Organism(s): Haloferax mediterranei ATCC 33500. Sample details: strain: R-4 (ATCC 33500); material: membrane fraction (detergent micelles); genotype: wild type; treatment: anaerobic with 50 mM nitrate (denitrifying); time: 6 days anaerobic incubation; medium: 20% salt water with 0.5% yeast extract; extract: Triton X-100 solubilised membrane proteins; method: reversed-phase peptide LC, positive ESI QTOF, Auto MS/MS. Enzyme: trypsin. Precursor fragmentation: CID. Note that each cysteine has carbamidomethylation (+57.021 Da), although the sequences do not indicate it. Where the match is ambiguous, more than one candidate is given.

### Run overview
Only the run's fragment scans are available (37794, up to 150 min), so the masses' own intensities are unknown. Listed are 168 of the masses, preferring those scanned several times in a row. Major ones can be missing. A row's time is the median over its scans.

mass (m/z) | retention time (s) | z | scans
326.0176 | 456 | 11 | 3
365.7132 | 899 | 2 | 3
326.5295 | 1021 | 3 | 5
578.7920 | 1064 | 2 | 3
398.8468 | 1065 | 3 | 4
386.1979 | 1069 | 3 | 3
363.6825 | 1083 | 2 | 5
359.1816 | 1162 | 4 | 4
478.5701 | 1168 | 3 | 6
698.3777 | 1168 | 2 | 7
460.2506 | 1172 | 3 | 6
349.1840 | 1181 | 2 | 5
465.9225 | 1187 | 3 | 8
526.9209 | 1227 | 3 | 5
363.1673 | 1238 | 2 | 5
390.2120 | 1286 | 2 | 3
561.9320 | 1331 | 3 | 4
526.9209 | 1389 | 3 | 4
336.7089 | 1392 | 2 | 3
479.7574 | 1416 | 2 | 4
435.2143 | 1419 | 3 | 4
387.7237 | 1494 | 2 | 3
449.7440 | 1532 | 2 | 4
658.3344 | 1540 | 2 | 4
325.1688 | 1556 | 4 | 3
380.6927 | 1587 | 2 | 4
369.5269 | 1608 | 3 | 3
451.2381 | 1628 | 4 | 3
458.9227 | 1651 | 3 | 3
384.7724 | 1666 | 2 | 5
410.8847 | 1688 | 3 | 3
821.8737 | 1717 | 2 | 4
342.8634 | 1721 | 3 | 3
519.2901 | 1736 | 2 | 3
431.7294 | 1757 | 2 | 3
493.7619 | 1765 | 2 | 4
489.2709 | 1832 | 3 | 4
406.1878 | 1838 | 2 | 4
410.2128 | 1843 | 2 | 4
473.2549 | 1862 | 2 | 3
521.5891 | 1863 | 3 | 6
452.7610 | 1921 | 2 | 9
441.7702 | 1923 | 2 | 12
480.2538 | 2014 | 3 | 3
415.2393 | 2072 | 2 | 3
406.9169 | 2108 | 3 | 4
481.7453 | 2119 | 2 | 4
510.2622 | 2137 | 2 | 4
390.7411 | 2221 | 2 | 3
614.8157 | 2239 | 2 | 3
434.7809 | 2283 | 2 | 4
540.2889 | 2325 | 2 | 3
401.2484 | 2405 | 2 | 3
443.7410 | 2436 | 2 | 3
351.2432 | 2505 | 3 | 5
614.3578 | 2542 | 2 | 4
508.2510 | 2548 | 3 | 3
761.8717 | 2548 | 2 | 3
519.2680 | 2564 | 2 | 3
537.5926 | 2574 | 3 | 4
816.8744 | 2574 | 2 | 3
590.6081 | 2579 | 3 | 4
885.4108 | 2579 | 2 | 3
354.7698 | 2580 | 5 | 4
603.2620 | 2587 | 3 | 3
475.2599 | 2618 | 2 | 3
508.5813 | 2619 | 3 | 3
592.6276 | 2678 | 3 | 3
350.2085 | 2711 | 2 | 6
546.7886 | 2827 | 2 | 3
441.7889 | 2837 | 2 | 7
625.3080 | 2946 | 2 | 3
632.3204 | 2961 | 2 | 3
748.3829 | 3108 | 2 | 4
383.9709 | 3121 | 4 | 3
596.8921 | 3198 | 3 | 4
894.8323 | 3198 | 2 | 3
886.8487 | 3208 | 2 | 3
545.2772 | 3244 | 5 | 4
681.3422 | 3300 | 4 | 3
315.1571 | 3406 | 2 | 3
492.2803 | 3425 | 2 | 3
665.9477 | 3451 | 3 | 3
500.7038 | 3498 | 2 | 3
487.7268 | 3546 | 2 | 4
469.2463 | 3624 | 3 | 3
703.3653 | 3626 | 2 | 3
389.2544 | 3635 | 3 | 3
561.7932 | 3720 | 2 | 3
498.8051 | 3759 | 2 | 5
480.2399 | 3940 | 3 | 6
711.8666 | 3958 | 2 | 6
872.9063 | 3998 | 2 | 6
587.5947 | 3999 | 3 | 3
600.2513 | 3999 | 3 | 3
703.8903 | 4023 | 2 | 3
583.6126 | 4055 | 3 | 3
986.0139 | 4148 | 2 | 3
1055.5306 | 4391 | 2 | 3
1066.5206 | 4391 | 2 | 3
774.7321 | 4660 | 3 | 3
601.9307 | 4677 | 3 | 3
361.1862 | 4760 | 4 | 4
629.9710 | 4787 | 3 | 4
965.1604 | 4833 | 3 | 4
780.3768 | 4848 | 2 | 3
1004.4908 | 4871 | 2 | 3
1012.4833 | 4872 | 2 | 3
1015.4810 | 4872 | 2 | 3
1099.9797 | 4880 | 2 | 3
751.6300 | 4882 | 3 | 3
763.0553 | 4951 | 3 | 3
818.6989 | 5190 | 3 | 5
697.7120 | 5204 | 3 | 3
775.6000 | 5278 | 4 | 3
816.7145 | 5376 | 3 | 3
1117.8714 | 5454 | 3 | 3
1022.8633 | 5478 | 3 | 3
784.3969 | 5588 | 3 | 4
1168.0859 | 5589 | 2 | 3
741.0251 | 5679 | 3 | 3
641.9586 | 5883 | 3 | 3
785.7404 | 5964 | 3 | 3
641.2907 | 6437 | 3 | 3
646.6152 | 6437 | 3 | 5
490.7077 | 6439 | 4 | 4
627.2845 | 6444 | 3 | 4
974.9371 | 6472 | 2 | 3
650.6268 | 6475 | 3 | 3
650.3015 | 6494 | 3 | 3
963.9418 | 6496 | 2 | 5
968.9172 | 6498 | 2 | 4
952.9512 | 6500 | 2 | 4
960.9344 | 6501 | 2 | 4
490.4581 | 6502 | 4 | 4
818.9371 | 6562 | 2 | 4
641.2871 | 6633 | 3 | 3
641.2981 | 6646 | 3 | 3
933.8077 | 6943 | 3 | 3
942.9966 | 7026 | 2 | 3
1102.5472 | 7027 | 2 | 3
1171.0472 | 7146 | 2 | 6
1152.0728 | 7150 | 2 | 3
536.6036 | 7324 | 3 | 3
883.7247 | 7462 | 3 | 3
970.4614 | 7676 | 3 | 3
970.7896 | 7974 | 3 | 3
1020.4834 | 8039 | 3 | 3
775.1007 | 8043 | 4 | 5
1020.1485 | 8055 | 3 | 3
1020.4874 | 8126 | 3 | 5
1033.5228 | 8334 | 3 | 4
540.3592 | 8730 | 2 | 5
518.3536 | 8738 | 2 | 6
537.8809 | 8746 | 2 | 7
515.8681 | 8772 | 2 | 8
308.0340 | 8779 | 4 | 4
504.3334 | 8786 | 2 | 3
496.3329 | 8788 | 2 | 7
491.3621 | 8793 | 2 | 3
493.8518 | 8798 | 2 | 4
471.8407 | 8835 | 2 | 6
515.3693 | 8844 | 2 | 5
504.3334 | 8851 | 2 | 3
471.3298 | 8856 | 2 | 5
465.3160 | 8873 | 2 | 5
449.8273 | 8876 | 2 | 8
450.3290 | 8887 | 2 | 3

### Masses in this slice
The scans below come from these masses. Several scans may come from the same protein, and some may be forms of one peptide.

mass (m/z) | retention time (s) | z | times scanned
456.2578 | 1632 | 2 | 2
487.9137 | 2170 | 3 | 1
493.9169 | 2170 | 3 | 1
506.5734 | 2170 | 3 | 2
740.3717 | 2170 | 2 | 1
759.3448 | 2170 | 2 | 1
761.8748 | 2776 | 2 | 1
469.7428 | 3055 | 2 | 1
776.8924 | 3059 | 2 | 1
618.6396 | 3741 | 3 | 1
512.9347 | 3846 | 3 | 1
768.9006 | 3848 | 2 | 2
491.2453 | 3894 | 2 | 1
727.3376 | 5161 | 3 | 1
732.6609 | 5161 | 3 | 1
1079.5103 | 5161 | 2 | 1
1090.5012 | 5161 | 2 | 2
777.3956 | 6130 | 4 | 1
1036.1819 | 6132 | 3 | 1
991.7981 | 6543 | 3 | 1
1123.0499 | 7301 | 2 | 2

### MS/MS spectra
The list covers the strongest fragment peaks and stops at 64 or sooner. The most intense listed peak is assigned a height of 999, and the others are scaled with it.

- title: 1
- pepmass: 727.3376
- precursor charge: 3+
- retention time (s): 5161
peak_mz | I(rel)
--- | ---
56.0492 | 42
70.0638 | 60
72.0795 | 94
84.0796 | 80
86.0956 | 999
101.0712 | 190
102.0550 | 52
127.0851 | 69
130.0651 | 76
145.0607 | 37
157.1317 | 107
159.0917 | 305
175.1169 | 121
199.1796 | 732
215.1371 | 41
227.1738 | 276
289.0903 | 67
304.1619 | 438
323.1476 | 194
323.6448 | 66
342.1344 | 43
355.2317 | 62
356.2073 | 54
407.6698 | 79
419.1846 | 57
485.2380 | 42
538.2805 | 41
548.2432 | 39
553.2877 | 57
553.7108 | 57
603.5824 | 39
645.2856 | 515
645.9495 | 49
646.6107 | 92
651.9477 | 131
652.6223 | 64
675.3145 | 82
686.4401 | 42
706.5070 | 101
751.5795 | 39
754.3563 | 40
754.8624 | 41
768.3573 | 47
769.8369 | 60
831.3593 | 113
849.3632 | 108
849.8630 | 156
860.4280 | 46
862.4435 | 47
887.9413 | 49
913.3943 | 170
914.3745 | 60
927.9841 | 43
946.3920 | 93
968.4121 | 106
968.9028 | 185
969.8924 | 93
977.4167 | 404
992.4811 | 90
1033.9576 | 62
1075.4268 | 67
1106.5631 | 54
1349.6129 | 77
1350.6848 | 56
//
Identified fragments:
ion	m/z
y1 +R	175.1169
y2 +E	304.1619
y3 +D	419.1846
y5 +PE	645.2856
y5 2+	323.1476
y6 +W	831.3593
y7 +D	946.3920
y8 +E	1075.4268
y13 2+	849.3632
y14 2+ +Q	913.3943
y15 2+ +Q	977.4167
y15 3+	651.9477
y16 2+ +I	1033.9576
b2 +II	227.1738
b3 +Q	355.2317
b8	992.4811
b11 +LED	1349.6129
y6-NH3 2+	407.6698
y15-H2O 2+	968.4121
y15-NH3 2+	968.9028
a2	199.1796
imm P	70.0638
imm V	72.0795
imm L/I	86.0956
imm Q	101.0712
imm E	102.0550
imm W	159.0917
y13 2+ iso1	849.8630
Likeliest peptide: IIQQCVDLLEDWPEDER plus a sodium ion in place of a proton (+21.982 Da), site not determined (prob. 0.90)

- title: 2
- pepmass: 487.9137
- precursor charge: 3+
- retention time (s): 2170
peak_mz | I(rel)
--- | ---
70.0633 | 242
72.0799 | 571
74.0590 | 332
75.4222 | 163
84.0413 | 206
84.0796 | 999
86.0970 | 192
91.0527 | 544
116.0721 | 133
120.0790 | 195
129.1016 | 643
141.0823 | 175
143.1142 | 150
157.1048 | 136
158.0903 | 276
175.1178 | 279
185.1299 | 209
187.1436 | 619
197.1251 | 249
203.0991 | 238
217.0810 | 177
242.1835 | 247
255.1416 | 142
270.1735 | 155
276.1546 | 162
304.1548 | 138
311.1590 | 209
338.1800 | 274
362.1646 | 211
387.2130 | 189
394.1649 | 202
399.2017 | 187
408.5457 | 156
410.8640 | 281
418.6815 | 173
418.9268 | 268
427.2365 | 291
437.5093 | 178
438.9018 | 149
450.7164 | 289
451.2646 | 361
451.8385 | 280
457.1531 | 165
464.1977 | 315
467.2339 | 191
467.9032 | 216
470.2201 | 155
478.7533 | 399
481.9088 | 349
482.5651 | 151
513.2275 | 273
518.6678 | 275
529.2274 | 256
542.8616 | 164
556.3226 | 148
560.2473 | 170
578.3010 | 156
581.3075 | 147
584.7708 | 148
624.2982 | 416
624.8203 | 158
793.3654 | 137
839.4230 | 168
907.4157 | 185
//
Identified fragments:
ion	m/z
y1 +R	175.1178
y2 +Y	338.1800
y3 +I	451.2646
y7	907.4157
y9 2+ +PD	560.2473
y10 2+ +K	624.2982
b8 2+	450.7164
y1-NH3	158.0903
b2-H2O	197.1251
a1	74.0590
a2	187.1436
precursor-H2O 3+	481.9088
internal PDED	457.1531
internal KPDE	470.2201
imm P	70.0633
imm K-NH3	84.0796
imm L/I	86.0970
Likeliest peptide: TLKPDEDTE[Dehydrated]IYR (prob. 0.35); TLKPDEDT[Dehydrated]EIYR (prob. 0.20); TLKPDE[Dehydrated]DTEIYR (prob. 0.15); TLKPDED[Dehydrated]TEIYR (prob. 0.15)
Positional isomers that this scan does not fully resolve.

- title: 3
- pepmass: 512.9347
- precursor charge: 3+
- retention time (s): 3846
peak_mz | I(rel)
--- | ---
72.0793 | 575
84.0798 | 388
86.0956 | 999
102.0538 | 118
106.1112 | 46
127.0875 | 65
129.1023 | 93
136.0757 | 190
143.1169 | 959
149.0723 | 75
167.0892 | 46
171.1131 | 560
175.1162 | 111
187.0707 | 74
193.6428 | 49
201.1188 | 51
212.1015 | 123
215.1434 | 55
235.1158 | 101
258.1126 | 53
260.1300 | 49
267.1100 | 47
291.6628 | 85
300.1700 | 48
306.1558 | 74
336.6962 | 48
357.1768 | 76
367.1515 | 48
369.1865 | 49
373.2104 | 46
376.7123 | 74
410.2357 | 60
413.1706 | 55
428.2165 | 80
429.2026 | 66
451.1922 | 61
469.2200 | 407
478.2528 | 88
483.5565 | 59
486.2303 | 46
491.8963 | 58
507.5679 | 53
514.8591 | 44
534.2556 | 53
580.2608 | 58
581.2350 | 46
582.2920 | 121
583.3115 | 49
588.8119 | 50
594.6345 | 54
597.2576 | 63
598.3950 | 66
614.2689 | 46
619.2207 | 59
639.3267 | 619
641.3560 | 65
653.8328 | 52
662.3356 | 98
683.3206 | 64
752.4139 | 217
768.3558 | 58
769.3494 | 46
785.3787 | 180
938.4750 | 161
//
Identified fragments:
ion	m/z
y1 +R	175.1162
y2 +M	306.1558
y3 +Y	469.2200
y3 2+	235.1158
y4 2+ +I	291.6628
y5 +G	639.3267
y6 +L	752.4139
y6 2+	376.7123
y8 +GE	938.4750
b2 +AV	171.1131
b4 +EG	357.1768
b5 +A	428.2165
b8 +K[Carbamyl]GE	785.3787
b10 2+ +LG	478.2528
b6-NH3	582.2920
b8-NH3	768.3558
a2	143.1169
internal EG	187.0707
imm V	72.0793
imm L/I	86.0956
imm E	102.0538
imm Y	136.0757
Likeliest peptide: AVEGAK[Carbamyl]GELGIYMR (prob. 0.90)

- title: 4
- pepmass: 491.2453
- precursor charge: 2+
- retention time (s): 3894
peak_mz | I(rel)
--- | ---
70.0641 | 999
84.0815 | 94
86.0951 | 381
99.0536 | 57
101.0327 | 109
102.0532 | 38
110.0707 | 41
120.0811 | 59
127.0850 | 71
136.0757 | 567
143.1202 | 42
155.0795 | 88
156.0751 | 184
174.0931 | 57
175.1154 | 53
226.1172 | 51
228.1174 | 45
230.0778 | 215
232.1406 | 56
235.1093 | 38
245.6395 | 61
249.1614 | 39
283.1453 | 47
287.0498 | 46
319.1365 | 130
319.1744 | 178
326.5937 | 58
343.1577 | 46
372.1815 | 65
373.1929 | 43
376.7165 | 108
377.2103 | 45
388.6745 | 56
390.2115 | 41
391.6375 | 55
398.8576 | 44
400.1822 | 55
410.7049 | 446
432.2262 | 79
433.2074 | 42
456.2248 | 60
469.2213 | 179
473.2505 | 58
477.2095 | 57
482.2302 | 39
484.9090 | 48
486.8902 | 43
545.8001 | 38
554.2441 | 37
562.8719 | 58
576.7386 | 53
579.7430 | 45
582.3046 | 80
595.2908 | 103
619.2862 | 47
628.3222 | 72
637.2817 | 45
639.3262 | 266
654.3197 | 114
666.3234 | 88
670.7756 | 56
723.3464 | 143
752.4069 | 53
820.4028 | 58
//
Against scan 3, the neutral mass is about 555.31 Da lighter. Recurring here: scan 3's y3, y5, y6 and y6 2+. Moved by the same mass: that scan's b8 to 230.0778 (b2 here).
Identified fragments:
ion	m/z
y3 +YMR	469.2213
y4 +I	582.3046
y5 +G	639.3262
y6 +L	752.4069
y6 2+	376.7165
b1 +[Carbamyl]-G	101.0327
b2 +E	230.0778
b3 +L	343.1577
b4 +G	400.1822
y4-NH3 2+	283.1453
y7-H2O 2+	432.2262
precursor-H2O 2+	482.2302
imm L/I	86.0951
imm E	102.0532
imm Y	136.0757
Likeliest peptide: [Carbamyl]-GELGIYMR (prob. 0.85)

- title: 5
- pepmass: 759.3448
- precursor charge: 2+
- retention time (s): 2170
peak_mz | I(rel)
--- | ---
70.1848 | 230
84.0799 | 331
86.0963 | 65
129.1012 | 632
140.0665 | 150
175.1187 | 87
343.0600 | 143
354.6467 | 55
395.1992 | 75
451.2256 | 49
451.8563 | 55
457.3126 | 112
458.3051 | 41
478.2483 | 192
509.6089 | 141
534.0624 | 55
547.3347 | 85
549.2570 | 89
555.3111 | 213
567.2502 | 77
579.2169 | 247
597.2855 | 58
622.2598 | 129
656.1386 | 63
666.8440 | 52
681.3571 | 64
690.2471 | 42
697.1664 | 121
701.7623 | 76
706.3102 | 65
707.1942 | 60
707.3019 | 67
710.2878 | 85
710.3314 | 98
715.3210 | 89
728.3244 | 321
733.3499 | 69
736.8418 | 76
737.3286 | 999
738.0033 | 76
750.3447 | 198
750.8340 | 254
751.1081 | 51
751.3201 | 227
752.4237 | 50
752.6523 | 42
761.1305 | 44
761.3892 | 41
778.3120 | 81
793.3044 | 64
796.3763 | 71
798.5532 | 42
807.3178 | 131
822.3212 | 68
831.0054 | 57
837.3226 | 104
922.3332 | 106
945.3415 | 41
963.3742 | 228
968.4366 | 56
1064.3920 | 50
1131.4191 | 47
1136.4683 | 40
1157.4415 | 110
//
Identified fragments:
ion	m/z
y1 +R	175.1187
y5	681.3571
y6 +D	796.3763
y7 +E[Cation:Ca]	963.3742
b5	555.3111
b7 +E[Cation:Ca]D	837.3226
y9-H2O	1157.4415
y9-H2O 2+	579.2169
precursor-H2O 2+	750.3447
precursor-NH3 2+	750.8340
imm K-NH3	84.0799
imm L/I	86.0963
Likeliest peptide: TLKPDEDTEIYR + a calcium ion in place of two protons (+37.947 Da) (site open) (prob. 0.40)

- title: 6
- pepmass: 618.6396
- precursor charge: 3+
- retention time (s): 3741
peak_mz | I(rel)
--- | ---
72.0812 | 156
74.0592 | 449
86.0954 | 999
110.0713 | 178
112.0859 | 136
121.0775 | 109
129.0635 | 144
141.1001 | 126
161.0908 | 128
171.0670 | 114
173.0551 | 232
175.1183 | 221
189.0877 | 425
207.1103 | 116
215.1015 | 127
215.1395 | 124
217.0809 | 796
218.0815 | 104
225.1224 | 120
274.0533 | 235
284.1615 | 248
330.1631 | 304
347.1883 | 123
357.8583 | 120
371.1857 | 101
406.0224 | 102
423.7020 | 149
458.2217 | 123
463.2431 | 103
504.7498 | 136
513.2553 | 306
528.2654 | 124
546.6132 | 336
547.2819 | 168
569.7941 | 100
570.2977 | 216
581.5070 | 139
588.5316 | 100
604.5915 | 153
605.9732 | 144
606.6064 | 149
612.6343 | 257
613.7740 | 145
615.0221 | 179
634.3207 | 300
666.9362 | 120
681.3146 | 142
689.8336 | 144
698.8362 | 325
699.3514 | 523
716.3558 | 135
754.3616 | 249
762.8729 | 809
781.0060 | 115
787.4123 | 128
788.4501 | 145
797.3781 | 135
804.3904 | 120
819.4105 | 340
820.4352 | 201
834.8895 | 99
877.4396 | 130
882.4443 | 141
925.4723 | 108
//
Identified fragments:
ion	m/z
y1 +R	175.1183
y6	716.3558
y7 +A	787.4123
y9 2+ +TH	513.2553
y10 2+ +L	569.7941
y11 2+ +E	634.3207
y12 2+ +E	698.8362
y13 2+ +Q	762.8729
y14 2+ +I	819.4105
y14 3+	546.6132
b2 +TD	217.0809
b3 +I	330.1631
b4 +Q	458.2217
y5-NH3	570.2977
y9-NH3 2+	504.7498
y12-H2O 2+	689.8336
y13-NH3 2+	754.3616
a1	74.0592
a2	189.0877
precursor-H2O 3+	612.6343
internal LT	215.1395
imm L/I	86.0954
imm H	110.0713
imm R-NH3	112.0859
b2 iso1	218.0815
Likeliest peptide: TDIQEELTHAEQLGNR (prob. 0.99)

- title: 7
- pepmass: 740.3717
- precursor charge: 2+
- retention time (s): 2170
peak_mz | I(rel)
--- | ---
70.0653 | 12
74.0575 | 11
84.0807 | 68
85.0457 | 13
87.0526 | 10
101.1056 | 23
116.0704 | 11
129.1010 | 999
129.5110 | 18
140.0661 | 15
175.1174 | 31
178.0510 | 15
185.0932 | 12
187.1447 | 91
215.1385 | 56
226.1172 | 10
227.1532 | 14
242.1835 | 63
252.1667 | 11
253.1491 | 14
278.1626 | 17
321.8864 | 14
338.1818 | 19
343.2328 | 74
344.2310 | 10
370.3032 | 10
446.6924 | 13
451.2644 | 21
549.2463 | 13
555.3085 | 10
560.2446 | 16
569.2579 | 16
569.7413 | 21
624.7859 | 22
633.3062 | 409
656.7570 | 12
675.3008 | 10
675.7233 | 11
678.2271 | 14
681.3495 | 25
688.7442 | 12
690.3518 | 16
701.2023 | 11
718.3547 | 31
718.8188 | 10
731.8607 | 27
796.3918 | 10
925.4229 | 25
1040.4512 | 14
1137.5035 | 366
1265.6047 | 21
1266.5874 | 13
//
Identified fragments:
ion	m/z
y1 +R	175.1174
y2 +Y	338.1818
y3 +I	451.2644
y5 +TE	681.3495
y6 +D	796.3918
y7 +E	925.4229
y8 +D	1040.4512
y9 +P	1137.5035
y9 2+	569.2579
y10 +K	1265.6047
y10 2+	633.3062
b2 +TL	215.1385
b3 +K	343.2328
b5 +PD	555.3085
y9-H2O 2+	560.2446
y10-NH3 2+	624.7859
a2	187.1447
precursor-NH3 2+	731.8607
internal LK	242.1835
imm P	70.0653
imm K-NH3	84.0807
imm K	101.1056
Likeliest peptide: TLKPDEDTEIYR (prob. 0.99)

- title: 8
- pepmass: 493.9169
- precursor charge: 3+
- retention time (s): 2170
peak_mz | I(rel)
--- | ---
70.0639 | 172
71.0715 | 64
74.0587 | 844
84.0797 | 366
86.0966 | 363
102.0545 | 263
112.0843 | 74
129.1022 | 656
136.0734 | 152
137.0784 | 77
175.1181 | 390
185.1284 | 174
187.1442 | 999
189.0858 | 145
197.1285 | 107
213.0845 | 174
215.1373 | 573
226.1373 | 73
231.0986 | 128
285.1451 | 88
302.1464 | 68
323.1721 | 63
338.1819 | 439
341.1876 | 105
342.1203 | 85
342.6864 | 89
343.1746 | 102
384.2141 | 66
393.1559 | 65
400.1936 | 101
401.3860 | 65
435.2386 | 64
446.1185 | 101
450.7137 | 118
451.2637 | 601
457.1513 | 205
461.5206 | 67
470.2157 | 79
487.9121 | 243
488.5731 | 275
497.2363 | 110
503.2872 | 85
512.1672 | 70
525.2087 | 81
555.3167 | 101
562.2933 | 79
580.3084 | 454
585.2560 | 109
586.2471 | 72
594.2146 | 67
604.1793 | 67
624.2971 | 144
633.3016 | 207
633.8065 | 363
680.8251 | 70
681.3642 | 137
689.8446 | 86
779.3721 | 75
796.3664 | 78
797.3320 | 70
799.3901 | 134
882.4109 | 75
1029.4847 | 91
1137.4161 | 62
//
The same neutral mass as scan 7, at another charge and at about the same time. Recurring here: scan 7's b2, b5, y1, y2, y3, y5 and y10 2+.
Identified fragments:
ion	m/z
y1 +R	175.1181
y2 +Y	338.1819
y3 +I	451.2637
y3 2+	226.1373
y4 +E	580.3084
y5 +T	681.3642
y5 2+	341.1876
y10 2+	633.3016
y11 2+ +L	689.8446
b2 +TL	215.1373
b5 +KPD	555.3167
b6 2+ +E	342.6864
b7 +D	799.3901
b7 2+	400.1936
b8 2+ +T	450.7137
b9 +E	1029.4847
y4-H2O	562.2933
y6-NH3	779.3721
y10-H2O 2+	624.2971
b2-H2O	197.1285
b8-H2O	882.4109
a1	74.0587
a2	187.1442
precursor-H2O 3+	487.9121
internal PD	213.0845
internal TE	231.0986
imm P	70.0639
imm K-NH3	84.0797
imm L/I	86.0966
imm E	102.0545
imm Y	136.0734
Likeliest peptide: TLKPDEDTEIYR (prob. 0.99)

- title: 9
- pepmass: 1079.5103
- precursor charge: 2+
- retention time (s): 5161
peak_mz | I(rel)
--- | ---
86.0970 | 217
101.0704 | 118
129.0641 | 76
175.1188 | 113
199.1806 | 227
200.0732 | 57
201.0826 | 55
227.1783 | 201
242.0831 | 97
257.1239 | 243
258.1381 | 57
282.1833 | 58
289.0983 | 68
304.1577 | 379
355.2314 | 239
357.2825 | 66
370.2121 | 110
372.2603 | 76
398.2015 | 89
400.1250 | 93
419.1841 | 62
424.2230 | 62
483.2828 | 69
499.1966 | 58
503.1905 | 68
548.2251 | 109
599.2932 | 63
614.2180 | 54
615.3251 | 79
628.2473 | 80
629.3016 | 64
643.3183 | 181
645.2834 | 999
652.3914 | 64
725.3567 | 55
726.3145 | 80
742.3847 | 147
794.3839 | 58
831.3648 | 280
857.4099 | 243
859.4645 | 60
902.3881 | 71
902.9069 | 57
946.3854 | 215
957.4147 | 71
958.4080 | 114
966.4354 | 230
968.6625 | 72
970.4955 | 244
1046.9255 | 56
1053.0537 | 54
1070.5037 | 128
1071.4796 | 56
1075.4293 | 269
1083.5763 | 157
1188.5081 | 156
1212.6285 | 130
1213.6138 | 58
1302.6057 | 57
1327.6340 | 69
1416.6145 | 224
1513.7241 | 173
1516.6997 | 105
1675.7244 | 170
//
Compared with scan 1, this peptide measures about 21.98 Da lighter. The peaks in common include that scan's b3, y1, y2, y3, y5, y6, y7 and y8. Moved by the same mass, divided by the ion's charge: scan 1's b8 to 970.4955, b11 to 1327.6340, y14 2+ to 902.3881, y15 2+ to 966.4354.
Identified fragments:
ion	m/z
y1 +R	175.1188
y2 +E	304.1577
y3 +D	419.1841
y4 +E	548.2251
y5 +P	645.2834
y6 +W	831.3648
y7 +D	946.3854
y8 +E	1075.4293
y9 +L	1188.5081
y11 +DL	1416.6145
y13 +CV	1675.7244
y14 2+ +Q	902.3881
y15 2+ +Q	966.4354
b2 +II	227.1783
b3 +Q	355.2314
b4 +Q	483.2828
b5 +C	643.3183
b6 +V	742.3847
b7 +D	857.4099
b8 +L	970.4955
b9 +L	1083.5763
b10 +E	1212.6285
b11 +D	1327.6340
b12 +W	1513.7241
y5-NH3	628.2473
y15-H2O 2+	957.4147
b6-NH3	725.3567
a2	199.1806
a5	615.3251
precursor-H2O 2+	1070.5037
internal QQ	257.1239
internal QCVD	503.1905
imm L/I	86.0970
imm Q	101.0704
Likeliest peptide: IIQQCVDLLEDWPEDER (prob. 0.99)

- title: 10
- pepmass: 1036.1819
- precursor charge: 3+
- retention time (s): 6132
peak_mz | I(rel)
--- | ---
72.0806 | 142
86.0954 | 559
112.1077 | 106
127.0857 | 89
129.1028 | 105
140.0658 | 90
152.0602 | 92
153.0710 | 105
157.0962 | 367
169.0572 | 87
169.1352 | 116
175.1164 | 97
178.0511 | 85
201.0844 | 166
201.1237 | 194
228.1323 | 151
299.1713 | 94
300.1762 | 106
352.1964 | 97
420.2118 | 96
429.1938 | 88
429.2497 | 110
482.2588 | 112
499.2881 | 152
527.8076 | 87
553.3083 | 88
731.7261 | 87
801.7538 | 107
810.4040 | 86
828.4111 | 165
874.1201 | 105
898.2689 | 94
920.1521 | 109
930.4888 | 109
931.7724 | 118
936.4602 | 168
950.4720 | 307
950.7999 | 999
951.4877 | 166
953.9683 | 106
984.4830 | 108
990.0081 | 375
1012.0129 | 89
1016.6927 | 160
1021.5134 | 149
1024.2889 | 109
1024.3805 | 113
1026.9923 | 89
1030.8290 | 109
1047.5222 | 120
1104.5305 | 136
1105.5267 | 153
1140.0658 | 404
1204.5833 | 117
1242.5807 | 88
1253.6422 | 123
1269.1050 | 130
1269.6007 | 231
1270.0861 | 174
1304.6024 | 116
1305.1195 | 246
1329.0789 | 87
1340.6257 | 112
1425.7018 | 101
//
Identified fragments:
ion	m/z
y1 +R	175.1164
y11	1253.6422
y18 2+	990.0081
y19 2+ +D	1047.5222
y21 2+ +AN	1140.0658
y22 2+ +E	1204.5833
y23 2+ +E	1269.1050
y26 3+ +NAA	931.7724
b2 +SL	201.1237
b5 +INA	499.2881
b8 +AEE	828.4111
b5-NH3	482.2588
b8-H2O	810.4040
internal INA	299.1713
imm V	72.0806
imm L/I	86.0954
y23 2+ iso1	1269.6007
Likeliest peptide: SLINAAEEANDPVTEDLAVTILADEEAHR (prob. 0.90)

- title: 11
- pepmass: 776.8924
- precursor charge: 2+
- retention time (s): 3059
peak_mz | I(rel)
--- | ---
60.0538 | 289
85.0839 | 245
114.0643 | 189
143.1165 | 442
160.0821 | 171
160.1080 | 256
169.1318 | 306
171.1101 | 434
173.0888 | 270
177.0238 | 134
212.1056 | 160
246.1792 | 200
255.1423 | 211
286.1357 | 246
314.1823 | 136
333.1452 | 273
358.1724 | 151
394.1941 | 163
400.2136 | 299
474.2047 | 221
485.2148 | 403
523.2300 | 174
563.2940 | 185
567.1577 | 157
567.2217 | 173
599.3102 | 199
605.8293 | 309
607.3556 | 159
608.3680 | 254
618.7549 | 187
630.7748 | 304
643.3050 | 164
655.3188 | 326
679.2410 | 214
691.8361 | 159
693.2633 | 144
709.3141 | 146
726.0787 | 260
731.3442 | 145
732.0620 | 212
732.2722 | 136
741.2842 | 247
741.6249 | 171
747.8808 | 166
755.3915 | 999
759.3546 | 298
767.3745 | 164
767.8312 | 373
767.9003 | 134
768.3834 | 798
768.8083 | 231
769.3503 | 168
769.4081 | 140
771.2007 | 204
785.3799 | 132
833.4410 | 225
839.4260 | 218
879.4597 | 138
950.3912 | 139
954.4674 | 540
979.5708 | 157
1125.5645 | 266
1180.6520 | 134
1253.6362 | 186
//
Compared with scan 3, this peptide measures about 15.99 Da heavier. Recurring here: that scan's b2 and b8. Moved by the same mass: that scan's y3 to 485.2148, y5 to 655.3188, y8 to 954.4674.
Identified fragments:
ion	m/z
y3 +YM[Oxidation]R	485.2148
y5 +GI	655.3188
y8 +GEL	954.4674
y9 +K[Carbamyl]	1125.5645
y11 +GA	1253.6362
y12 2+ +E	691.8361
b2 +AV	171.1101
b6	599.3102
b8 +GE	785.3799
y7-CH4SO	833.4410
a2	143.1165
precursor-NH3 2+	768.3834
internal VEG	286.1357
internal K[Carbamyl]GE	358.1724
Likeliest peptide: AVEGAK[Carbamyl]GELGIYM[Oxidation]R (prob. 0.90)

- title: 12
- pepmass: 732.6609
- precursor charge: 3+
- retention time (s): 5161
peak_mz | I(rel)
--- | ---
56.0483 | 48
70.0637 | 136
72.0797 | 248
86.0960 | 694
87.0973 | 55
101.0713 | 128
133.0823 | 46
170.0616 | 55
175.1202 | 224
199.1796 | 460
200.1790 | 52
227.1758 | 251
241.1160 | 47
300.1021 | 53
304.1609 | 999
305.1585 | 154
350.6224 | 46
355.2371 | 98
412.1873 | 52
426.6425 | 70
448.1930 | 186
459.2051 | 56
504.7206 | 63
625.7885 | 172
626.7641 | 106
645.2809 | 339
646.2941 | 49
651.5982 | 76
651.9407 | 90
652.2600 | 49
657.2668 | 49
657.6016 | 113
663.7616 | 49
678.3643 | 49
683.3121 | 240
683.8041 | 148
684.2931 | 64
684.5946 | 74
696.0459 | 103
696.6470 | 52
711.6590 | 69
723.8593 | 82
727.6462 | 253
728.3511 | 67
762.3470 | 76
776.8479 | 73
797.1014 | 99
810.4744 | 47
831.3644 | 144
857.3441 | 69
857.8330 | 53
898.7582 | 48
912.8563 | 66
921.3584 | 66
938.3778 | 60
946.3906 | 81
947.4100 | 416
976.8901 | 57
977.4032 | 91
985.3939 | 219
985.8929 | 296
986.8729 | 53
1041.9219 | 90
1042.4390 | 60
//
Against scan 9, the neutral mass is about 37.95 Da heavier. Shared peaks include that scan's b2, b3, y1, y2, y5, y6 and y7. Shifted by that mass, divided by the ion's charge: scan 9's y14 2+ to 921.3584, y15 2+ to 985.3939.
Identified fragments:
ion	m/z
y1 +R	175.1202
y2 +E	304.1609
y5 +PED	645.2809
y6 +W	831.3644
y7 +D	946.3906
y13 2+	857.3441
y14 2+ +Q	921.3584
y15 2+ +Q	985.3939
y15 3+	657.2668
y16 2+ +I	1041.9219
b2 +II	227.1758
b3 +Q	355.2371
y14-NH3 2+	912.8563
y15-NH3 2+	976.8901
a2	199.1796
imm P	70.0637
imm V	72.0797
imm L/I	86.0960
imm Q	101.0713
y15 3+ iso1	657.6016
y15 2+ iso1	985.8929
Likeliest peptide: IIQQCVDLLEDWPEDER with a calcium ion in place of two protons (+37.947 Da); the site is not settled (prob. 0.90)

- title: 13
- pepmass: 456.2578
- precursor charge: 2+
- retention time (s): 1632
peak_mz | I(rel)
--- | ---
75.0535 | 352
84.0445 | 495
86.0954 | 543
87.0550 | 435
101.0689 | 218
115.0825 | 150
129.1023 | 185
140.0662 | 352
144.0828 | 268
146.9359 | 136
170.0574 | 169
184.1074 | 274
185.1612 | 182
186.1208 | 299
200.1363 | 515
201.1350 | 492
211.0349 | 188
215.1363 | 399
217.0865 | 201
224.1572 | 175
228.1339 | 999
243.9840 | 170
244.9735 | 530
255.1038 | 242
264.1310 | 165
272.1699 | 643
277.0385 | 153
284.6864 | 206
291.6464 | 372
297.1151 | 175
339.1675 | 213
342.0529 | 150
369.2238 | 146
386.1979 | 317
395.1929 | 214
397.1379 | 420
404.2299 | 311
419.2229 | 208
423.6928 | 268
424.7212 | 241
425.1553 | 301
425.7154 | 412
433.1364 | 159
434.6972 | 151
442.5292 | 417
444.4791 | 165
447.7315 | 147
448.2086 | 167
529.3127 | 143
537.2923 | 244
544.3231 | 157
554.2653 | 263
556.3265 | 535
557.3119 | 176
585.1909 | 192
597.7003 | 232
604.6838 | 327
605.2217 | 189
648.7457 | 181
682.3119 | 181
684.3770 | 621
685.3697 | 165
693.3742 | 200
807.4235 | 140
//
Identified fragments:
ion	m/z
y2 +PR	272.1699
y5 +ANV	556.3265
y6 +Q	684.3770
b2 +NI	228.1339
b3-NH3	339.1675
a1	87.0550
a2	200.1363
imm Q-NH3	84.0445
imm L/I	86.0954
Likeliest peptide: NIQANVPR (prob. 0.90)

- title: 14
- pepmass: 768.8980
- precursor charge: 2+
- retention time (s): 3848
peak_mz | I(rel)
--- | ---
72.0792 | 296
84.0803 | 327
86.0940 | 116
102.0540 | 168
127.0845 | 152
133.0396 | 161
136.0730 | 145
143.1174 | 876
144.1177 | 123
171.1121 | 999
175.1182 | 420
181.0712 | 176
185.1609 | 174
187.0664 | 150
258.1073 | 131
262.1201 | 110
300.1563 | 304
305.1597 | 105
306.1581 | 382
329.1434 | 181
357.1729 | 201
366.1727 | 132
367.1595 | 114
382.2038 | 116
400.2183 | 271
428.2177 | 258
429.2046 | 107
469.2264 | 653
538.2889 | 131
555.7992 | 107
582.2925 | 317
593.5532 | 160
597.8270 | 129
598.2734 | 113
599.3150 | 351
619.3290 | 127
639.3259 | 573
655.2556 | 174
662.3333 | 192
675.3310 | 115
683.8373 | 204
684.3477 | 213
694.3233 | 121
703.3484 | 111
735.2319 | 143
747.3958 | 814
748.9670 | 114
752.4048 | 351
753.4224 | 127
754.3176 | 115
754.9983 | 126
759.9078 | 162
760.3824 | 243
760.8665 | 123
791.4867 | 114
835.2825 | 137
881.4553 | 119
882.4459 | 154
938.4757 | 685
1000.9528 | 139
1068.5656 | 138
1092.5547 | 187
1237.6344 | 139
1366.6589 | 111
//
The same neutral mass as scan 3, at another charge and at about the same time. Shared peaks include scan 3's b4, b5, y1, y2, y3, y5, y6 and y8.
Identified fragments:
ion	m/z
y1 +R	175.1182
y2 +M	306.1581
y3 +Y	469.2264
y5 +GI	639.3259
y6 +L	752.4048
y7 +E	881.4553
y8 +G	938.4757
y11 +GAK[Carbamyl]	1237.6344
y11 2+	619.3290
y12 +E	1366.6589
y12 2+	683.8373
b2 +AV	171.1121
b3 +E	300.1563
b4 +G	357.1729
b5 +A	428.2177
b6 +K[Carbamyl]	599.3150
b11	1068.5656
y9-NH3	1092.5547
y12-NH3 2+	675.3310
b6-NH3	582.2925
a2	143.1174
a5	400.2183
precursor-NH3 2+	760.3824
internal EGA	258.1073
internal EGAK[Carbamyl]	429.2046
imm V	72.0792
imm L/I	86.0940
imm E	102.0540
imm Y	136.0730
Likeliest peptide: AVEGAK[Carbamyl]GELGIYMR (prob. 0.90)

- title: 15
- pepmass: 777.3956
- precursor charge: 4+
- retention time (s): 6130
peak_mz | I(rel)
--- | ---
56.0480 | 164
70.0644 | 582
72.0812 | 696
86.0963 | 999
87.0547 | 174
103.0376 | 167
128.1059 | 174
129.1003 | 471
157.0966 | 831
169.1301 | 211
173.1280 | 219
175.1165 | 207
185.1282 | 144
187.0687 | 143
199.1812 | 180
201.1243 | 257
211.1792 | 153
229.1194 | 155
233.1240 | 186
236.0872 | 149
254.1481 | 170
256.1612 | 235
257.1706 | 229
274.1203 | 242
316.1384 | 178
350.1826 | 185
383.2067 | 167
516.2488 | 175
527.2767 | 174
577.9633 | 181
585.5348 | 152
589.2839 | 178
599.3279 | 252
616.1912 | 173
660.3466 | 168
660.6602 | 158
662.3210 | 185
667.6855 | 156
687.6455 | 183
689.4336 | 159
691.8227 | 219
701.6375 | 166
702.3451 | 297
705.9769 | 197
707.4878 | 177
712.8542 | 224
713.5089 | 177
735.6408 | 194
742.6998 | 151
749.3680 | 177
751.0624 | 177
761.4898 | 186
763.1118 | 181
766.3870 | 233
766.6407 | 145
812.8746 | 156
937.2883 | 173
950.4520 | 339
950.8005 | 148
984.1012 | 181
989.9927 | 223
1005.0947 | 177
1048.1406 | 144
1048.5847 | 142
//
The same neutral mass as scan 10, in a different charge state and at about the same time. Recurring here: that scan's b2, y1 and y18 2+.
Identified fragments:
ion	m/z
y1 +R	175.1165
y9 2+	527.2767
y18 2+	989.9927
y18 3+	660.3466
b2 +SL	201.1243
a2	173.1280
imm P	70.0644
imm V	72.0812
imm L/I	86.0963
imm N	87.0547
Likeliest peptide: SLINAAEEANDPVTEDLAVTILADEEAHR (prob. 0.60)

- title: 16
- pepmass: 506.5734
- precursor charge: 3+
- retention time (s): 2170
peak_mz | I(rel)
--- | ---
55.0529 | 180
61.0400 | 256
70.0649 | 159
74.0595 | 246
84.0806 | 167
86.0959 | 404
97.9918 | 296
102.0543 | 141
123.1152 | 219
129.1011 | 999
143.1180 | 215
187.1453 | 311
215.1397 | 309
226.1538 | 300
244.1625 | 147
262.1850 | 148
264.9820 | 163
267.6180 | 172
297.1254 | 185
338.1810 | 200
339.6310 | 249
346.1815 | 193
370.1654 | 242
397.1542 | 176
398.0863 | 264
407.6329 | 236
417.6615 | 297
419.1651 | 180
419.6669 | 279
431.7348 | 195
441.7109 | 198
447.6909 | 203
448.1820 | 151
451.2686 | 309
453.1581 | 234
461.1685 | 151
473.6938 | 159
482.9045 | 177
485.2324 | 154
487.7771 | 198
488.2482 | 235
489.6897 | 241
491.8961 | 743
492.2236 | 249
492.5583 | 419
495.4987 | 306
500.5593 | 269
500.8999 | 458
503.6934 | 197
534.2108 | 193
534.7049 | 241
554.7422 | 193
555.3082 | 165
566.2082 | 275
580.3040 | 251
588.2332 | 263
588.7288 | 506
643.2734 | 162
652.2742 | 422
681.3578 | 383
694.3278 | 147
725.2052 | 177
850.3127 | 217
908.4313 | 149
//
Compared with scan 8, this peptide measures about 37.97 Da heavier. The peaks in common include that scan's b2, b5, y2, y3, y4 and y5. Moved by the same mass, divided by the ion's charge: that scan's y10 2+ to 652.2742.
Identified fragments:
ion	m/z
y2 +YR	338.1810
y3 +I	451.2686
y4 +E	580.3040
y5 +T	681.3578
y9 2+	588.2332
y10 2+ +K	652.2742
b2 +TL	215.1397
b5 +KPD	555.3082
b7 2+ +E[Cation:K]D	419.1651
b9 2+ +TE	534.2108
y10-H2O 2+	643.2734
a1	74.0595
a2	187.1453
precursor-H2O 3+	500.5593
precursor-NH3 3+	500.8999
imm P	70.0649
imm K-NH3	84.0806
imm L/I	86.0959
imm E	102.0543
Likeliest peptide: TLKPDEDTEIYR with a potassium ion in place of a proton (+37.956 Da); the site is not settled (prob. 0.90)

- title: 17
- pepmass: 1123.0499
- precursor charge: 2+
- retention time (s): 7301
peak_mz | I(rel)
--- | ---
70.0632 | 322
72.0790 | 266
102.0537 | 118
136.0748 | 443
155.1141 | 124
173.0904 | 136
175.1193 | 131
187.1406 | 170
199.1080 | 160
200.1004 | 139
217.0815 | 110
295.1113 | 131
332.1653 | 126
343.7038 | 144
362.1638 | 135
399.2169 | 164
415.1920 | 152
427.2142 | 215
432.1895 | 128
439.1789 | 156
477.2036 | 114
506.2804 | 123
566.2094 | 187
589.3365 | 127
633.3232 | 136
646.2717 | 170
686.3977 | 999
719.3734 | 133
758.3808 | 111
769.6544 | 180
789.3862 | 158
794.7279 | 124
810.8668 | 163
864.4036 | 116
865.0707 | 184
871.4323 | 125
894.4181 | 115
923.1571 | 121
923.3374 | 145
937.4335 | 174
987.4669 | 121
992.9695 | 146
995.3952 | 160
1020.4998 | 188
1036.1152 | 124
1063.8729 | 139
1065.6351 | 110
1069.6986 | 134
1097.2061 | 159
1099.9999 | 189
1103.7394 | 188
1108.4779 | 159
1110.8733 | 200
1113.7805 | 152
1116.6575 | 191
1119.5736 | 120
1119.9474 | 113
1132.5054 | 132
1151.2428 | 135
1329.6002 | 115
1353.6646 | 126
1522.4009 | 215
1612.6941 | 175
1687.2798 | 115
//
Identified fragments: nothing assigned
Likeliest peptide: no reliable match

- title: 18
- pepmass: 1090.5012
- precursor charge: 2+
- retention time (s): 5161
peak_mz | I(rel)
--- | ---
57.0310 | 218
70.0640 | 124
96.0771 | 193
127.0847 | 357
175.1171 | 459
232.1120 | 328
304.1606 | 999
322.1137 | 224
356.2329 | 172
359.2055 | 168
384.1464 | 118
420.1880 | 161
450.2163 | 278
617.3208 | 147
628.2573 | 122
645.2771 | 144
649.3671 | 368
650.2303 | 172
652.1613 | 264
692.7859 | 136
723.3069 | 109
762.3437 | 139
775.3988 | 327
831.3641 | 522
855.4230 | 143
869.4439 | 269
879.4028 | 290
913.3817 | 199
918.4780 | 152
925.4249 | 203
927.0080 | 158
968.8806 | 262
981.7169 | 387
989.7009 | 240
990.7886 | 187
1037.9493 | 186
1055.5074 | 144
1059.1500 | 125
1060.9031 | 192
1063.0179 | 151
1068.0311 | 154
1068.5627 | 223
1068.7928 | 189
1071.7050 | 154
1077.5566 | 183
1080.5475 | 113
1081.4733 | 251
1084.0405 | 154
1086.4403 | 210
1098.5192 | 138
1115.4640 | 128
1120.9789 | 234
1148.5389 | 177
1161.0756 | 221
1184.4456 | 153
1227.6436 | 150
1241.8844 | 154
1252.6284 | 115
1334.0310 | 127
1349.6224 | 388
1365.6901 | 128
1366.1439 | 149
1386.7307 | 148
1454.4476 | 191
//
Identified fragments:
ion	m/z
y1 +R	175.1171
y2 +E	304.1606
y5 +PED	645.2771
y6 +W	831.3641
y14 2+	913.3817
b7	879.4028
b11	1349.6224
y5-NH3	628.2573
y15-NH3 2+	968.8806
precursor-H2O 2+	1081.4733
imm P	70.0640
Likeliest peptide: IIQQCVDLLEDWPEDER, carrying a sodium ion in place of a proton (+21.982 Da) at an undetermined site (prob. 0.25)

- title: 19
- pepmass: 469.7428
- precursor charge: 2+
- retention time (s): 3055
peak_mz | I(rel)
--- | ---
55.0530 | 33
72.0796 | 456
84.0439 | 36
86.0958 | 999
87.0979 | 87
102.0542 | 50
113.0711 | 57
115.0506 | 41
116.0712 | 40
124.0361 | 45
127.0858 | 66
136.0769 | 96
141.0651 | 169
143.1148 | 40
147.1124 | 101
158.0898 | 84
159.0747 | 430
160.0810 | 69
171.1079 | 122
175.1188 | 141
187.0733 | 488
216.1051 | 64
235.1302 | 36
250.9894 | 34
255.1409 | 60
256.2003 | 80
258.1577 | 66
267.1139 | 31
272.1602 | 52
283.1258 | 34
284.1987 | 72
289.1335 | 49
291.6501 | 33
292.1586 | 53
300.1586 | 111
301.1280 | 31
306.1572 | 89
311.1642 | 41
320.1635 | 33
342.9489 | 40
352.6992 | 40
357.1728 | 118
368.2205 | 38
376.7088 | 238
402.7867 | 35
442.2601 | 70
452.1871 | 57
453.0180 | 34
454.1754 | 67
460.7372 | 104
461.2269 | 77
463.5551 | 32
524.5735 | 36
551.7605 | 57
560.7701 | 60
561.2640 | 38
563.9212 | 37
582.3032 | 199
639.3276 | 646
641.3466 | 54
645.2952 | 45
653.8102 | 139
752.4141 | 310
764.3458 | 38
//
Relative to scan 4, this peptide measures about 43.00 Da lighter. Recurring here: scan 4's y4, y5, y6 and y6 2+. Moved by the same mass: that scan's b2 to 187.0733, b3 to 300.1586, b4 to 357.1728.
Identified fragments:
ion	m/z
y1 +R	175.1188
y2 +M	306.1572
y4 +IY	582.3032
y5 +G	639.3276
y5 2+	320.1635
y6 +L	752.4141
y6 2+	376.7088
b2 +GE	187.0733
b3 +L	300.1586
b4 +G	357.1728
y1-NH3	158.0898
y2-NH3	289.1335
a2	159.0747
a3	272.1602
precursor-H2O 2+	460.7372
precursor-NH3 2+	461.2269
internal LGI	284.1987
imm E-H2O	84.0439
imm L/I	86.0958
imm E	102.0542
imm Y	136.0769
imm L/I iso1	87.0979
Likeliest peptide: GELGIYMR (prob. 0.98)

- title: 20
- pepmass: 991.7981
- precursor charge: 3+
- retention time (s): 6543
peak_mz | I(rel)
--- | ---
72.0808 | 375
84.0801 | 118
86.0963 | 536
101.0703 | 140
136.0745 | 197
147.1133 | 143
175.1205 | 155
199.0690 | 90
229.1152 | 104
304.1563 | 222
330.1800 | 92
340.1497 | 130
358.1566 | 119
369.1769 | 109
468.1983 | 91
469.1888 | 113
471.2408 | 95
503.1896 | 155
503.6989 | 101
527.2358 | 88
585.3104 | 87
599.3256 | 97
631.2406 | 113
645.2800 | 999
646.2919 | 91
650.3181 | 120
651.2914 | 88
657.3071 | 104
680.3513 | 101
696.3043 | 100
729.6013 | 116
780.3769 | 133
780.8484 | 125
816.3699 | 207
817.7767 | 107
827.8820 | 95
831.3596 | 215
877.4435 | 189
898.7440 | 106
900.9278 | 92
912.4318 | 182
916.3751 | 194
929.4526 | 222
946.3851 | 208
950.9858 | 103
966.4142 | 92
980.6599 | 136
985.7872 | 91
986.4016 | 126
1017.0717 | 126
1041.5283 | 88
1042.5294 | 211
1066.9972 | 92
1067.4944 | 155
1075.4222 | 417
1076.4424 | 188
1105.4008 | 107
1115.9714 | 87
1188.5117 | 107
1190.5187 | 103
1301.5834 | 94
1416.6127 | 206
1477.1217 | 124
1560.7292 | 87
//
Relative to scan 9, the neutral mass is about 815.37 Da heavier. Shared peaks include that scan's y1, y2, y6, y7, y8, y9, y11 and y15 2+. Moved by the same mass: that scan's b2 to 1042.5294 (b9 here).
Identified fragments:
ion	m/z
y1 +R	175.1205
y2 +E	304.1563
y6	831.3596
y7 +D	946.3851
y8 +E	1075.4222
y9 +L	1188.5117
y10 +L	1301.5834
y10 2+	651.2914
y11 +D	1416.6127
y15 2+	966.4142
b2 +EV	229.1152
b3 +E	358.1566
b6 +ESA	645.2800
b7 +K[Carbamyl]	816.3699
b8 +I	929.4526
b9 +I	1042.5294
b3-H2O	340.1497
b4-H2O	469.1888
b8-NH3	912.4318
b14-H2O 2+	827.8820
precursor-H2O 3+	985.7872
internal DLLE	471.2408
internal QCVD	503.1896
imm V	72.0808
imm L/I	86.0963
imm Q	101.0703
Likeliest peptide: EVEESAK[Carbamyl]IIQQCVDLLEDWPEDER (prob. 0.90)

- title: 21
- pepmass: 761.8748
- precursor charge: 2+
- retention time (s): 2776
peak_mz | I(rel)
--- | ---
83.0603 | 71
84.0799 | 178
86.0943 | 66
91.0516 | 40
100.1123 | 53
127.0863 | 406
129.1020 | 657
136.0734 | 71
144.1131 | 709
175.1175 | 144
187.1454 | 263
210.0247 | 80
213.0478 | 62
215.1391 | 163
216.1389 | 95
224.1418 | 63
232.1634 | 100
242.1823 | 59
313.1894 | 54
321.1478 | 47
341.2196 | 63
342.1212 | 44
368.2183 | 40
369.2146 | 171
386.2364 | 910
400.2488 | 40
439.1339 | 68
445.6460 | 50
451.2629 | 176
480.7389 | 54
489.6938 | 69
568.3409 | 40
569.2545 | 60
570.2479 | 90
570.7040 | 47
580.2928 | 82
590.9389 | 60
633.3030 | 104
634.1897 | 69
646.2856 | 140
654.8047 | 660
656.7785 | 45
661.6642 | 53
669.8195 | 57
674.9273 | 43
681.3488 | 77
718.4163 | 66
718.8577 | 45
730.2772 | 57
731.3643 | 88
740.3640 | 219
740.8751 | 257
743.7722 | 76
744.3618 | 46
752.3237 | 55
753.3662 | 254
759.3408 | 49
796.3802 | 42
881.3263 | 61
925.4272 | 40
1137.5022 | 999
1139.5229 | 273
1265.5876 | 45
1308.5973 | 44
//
Compared with scan 8, this peptide measures about 43.01 Da heavier. The peaks in common include that scan's b2, y1, y3 and y5. Moved by the same mass, divided by the ion's charge: scan 8's y10 2+ to 654.8047.
Identified fragments:
ion	m/z
y1 +R	175.1175
y3 +IY	451.2629
y5 +TE	681.3488
y6 +D	796.3802
y7 +E	925.4272
y9 +PD	1137.5022
y9 2+	569.2545
y10 +K[Carbamyl]	1308.5973
y10 2+	654.8047
b2 +TL	215.1391
b3 +K[Carbamyl]	386.2364
y10-NH3 2+	646.2856
b3-NH3	369.2146
a2	187.1454
precursor-NH3 2+	753.3662
imm L/I	86.0943
imm Y	136.0734
Likeliest peptide: TLK[Carbamyl]PDEDTEIYR (prob. 0.90)

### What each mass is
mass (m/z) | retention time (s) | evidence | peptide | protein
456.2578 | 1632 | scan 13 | NIQANVPR | nuoCD
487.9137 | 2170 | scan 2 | TLKPDEDTE[Dehydrated]IYR (site uncertain) | nuoCD
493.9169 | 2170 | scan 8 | TLKPDEDTEIYR | nuoCD
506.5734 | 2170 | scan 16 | TLKPDEDTEIYR with a potassium ion in place of a proton (+37.956 Da) (unlocalised) | nuoCD
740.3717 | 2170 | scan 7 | TLKPDEDTEIYR | nuoCD
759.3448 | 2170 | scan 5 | TLKPDEDTEIYR with a calcium ion in place of two protons (+37.947 Da); the site is not settled (only a guess) | nuoCD, if the peptide is right
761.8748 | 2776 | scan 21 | TLK[Carbamyl]PDEDTEIYR | nuoCD
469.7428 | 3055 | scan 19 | GELGIYMR | nuoCD
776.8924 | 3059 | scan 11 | AVEGAK[Carbamyl]GELGIYM[Oxidation]R | nuoCD
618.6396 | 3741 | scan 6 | TDIQEELTHAEQLGNR | Ferritin-like protein (I3R149)
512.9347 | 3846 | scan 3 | AVEGAK[Carbamyl]GELGIYMR | nuoCD
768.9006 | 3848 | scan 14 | AVEGAK[Carbamyl]GELGIYMR | nuoCD
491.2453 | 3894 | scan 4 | [Carbamyl]-GELGIYMR | nuoCD
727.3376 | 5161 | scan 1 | IIQQCVDLLEDWPEDER, carrying a sodium ion in place of a proton (+21.982 Da) at an undetermined site | nuoCD
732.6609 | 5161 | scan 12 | IIQQCVDLLEDWPEDER with a calcium ion in place of two protons (+37.947 Da) (unlocalised) | nuoCD
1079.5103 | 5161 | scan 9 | IIQQCVDLLEDWPEDER | nuoCD
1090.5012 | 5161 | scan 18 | IIQQCVDLLEDWPEDER with a sodium ion in place of a proton (+21.982 Da) (unlocalised) (only a guess) | nuoCD, if the peptide is right
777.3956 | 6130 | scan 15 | SLINAAEEANDPVTEDLAVTILADEEAHR (uncertain) | Ferritin-like protein (I3R149), if the peptide is right
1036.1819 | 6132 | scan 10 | SLINAAEEANDPVTEDLAVTILADEEAHR | Ferritin-like protein (I3R149)
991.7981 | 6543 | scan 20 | EVEESAK[Carbamyl]IIQQCVDLLEDWPEDER | nuoCD
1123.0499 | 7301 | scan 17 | not assigned | -

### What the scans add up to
- Scans 1, 2, 3, 4, 7, 8, 9, 11, 12, 13, 14, 16, 19, 20 and 21: 6 peptides of NADH dehydrogenase, subunit CD (Ubiquinone) (nuoCD, I3R386). These scans cover residues 449-506 of its 557 residues. Scans 5 and 18 may belong here too.
- Scans 6 and 10: 2 peptides of Ferritin-like protein (HFX_0218, I3R149). These scans cover residues 44-59 and 109-137 of its 150 residues. Scan 15 may belong here too.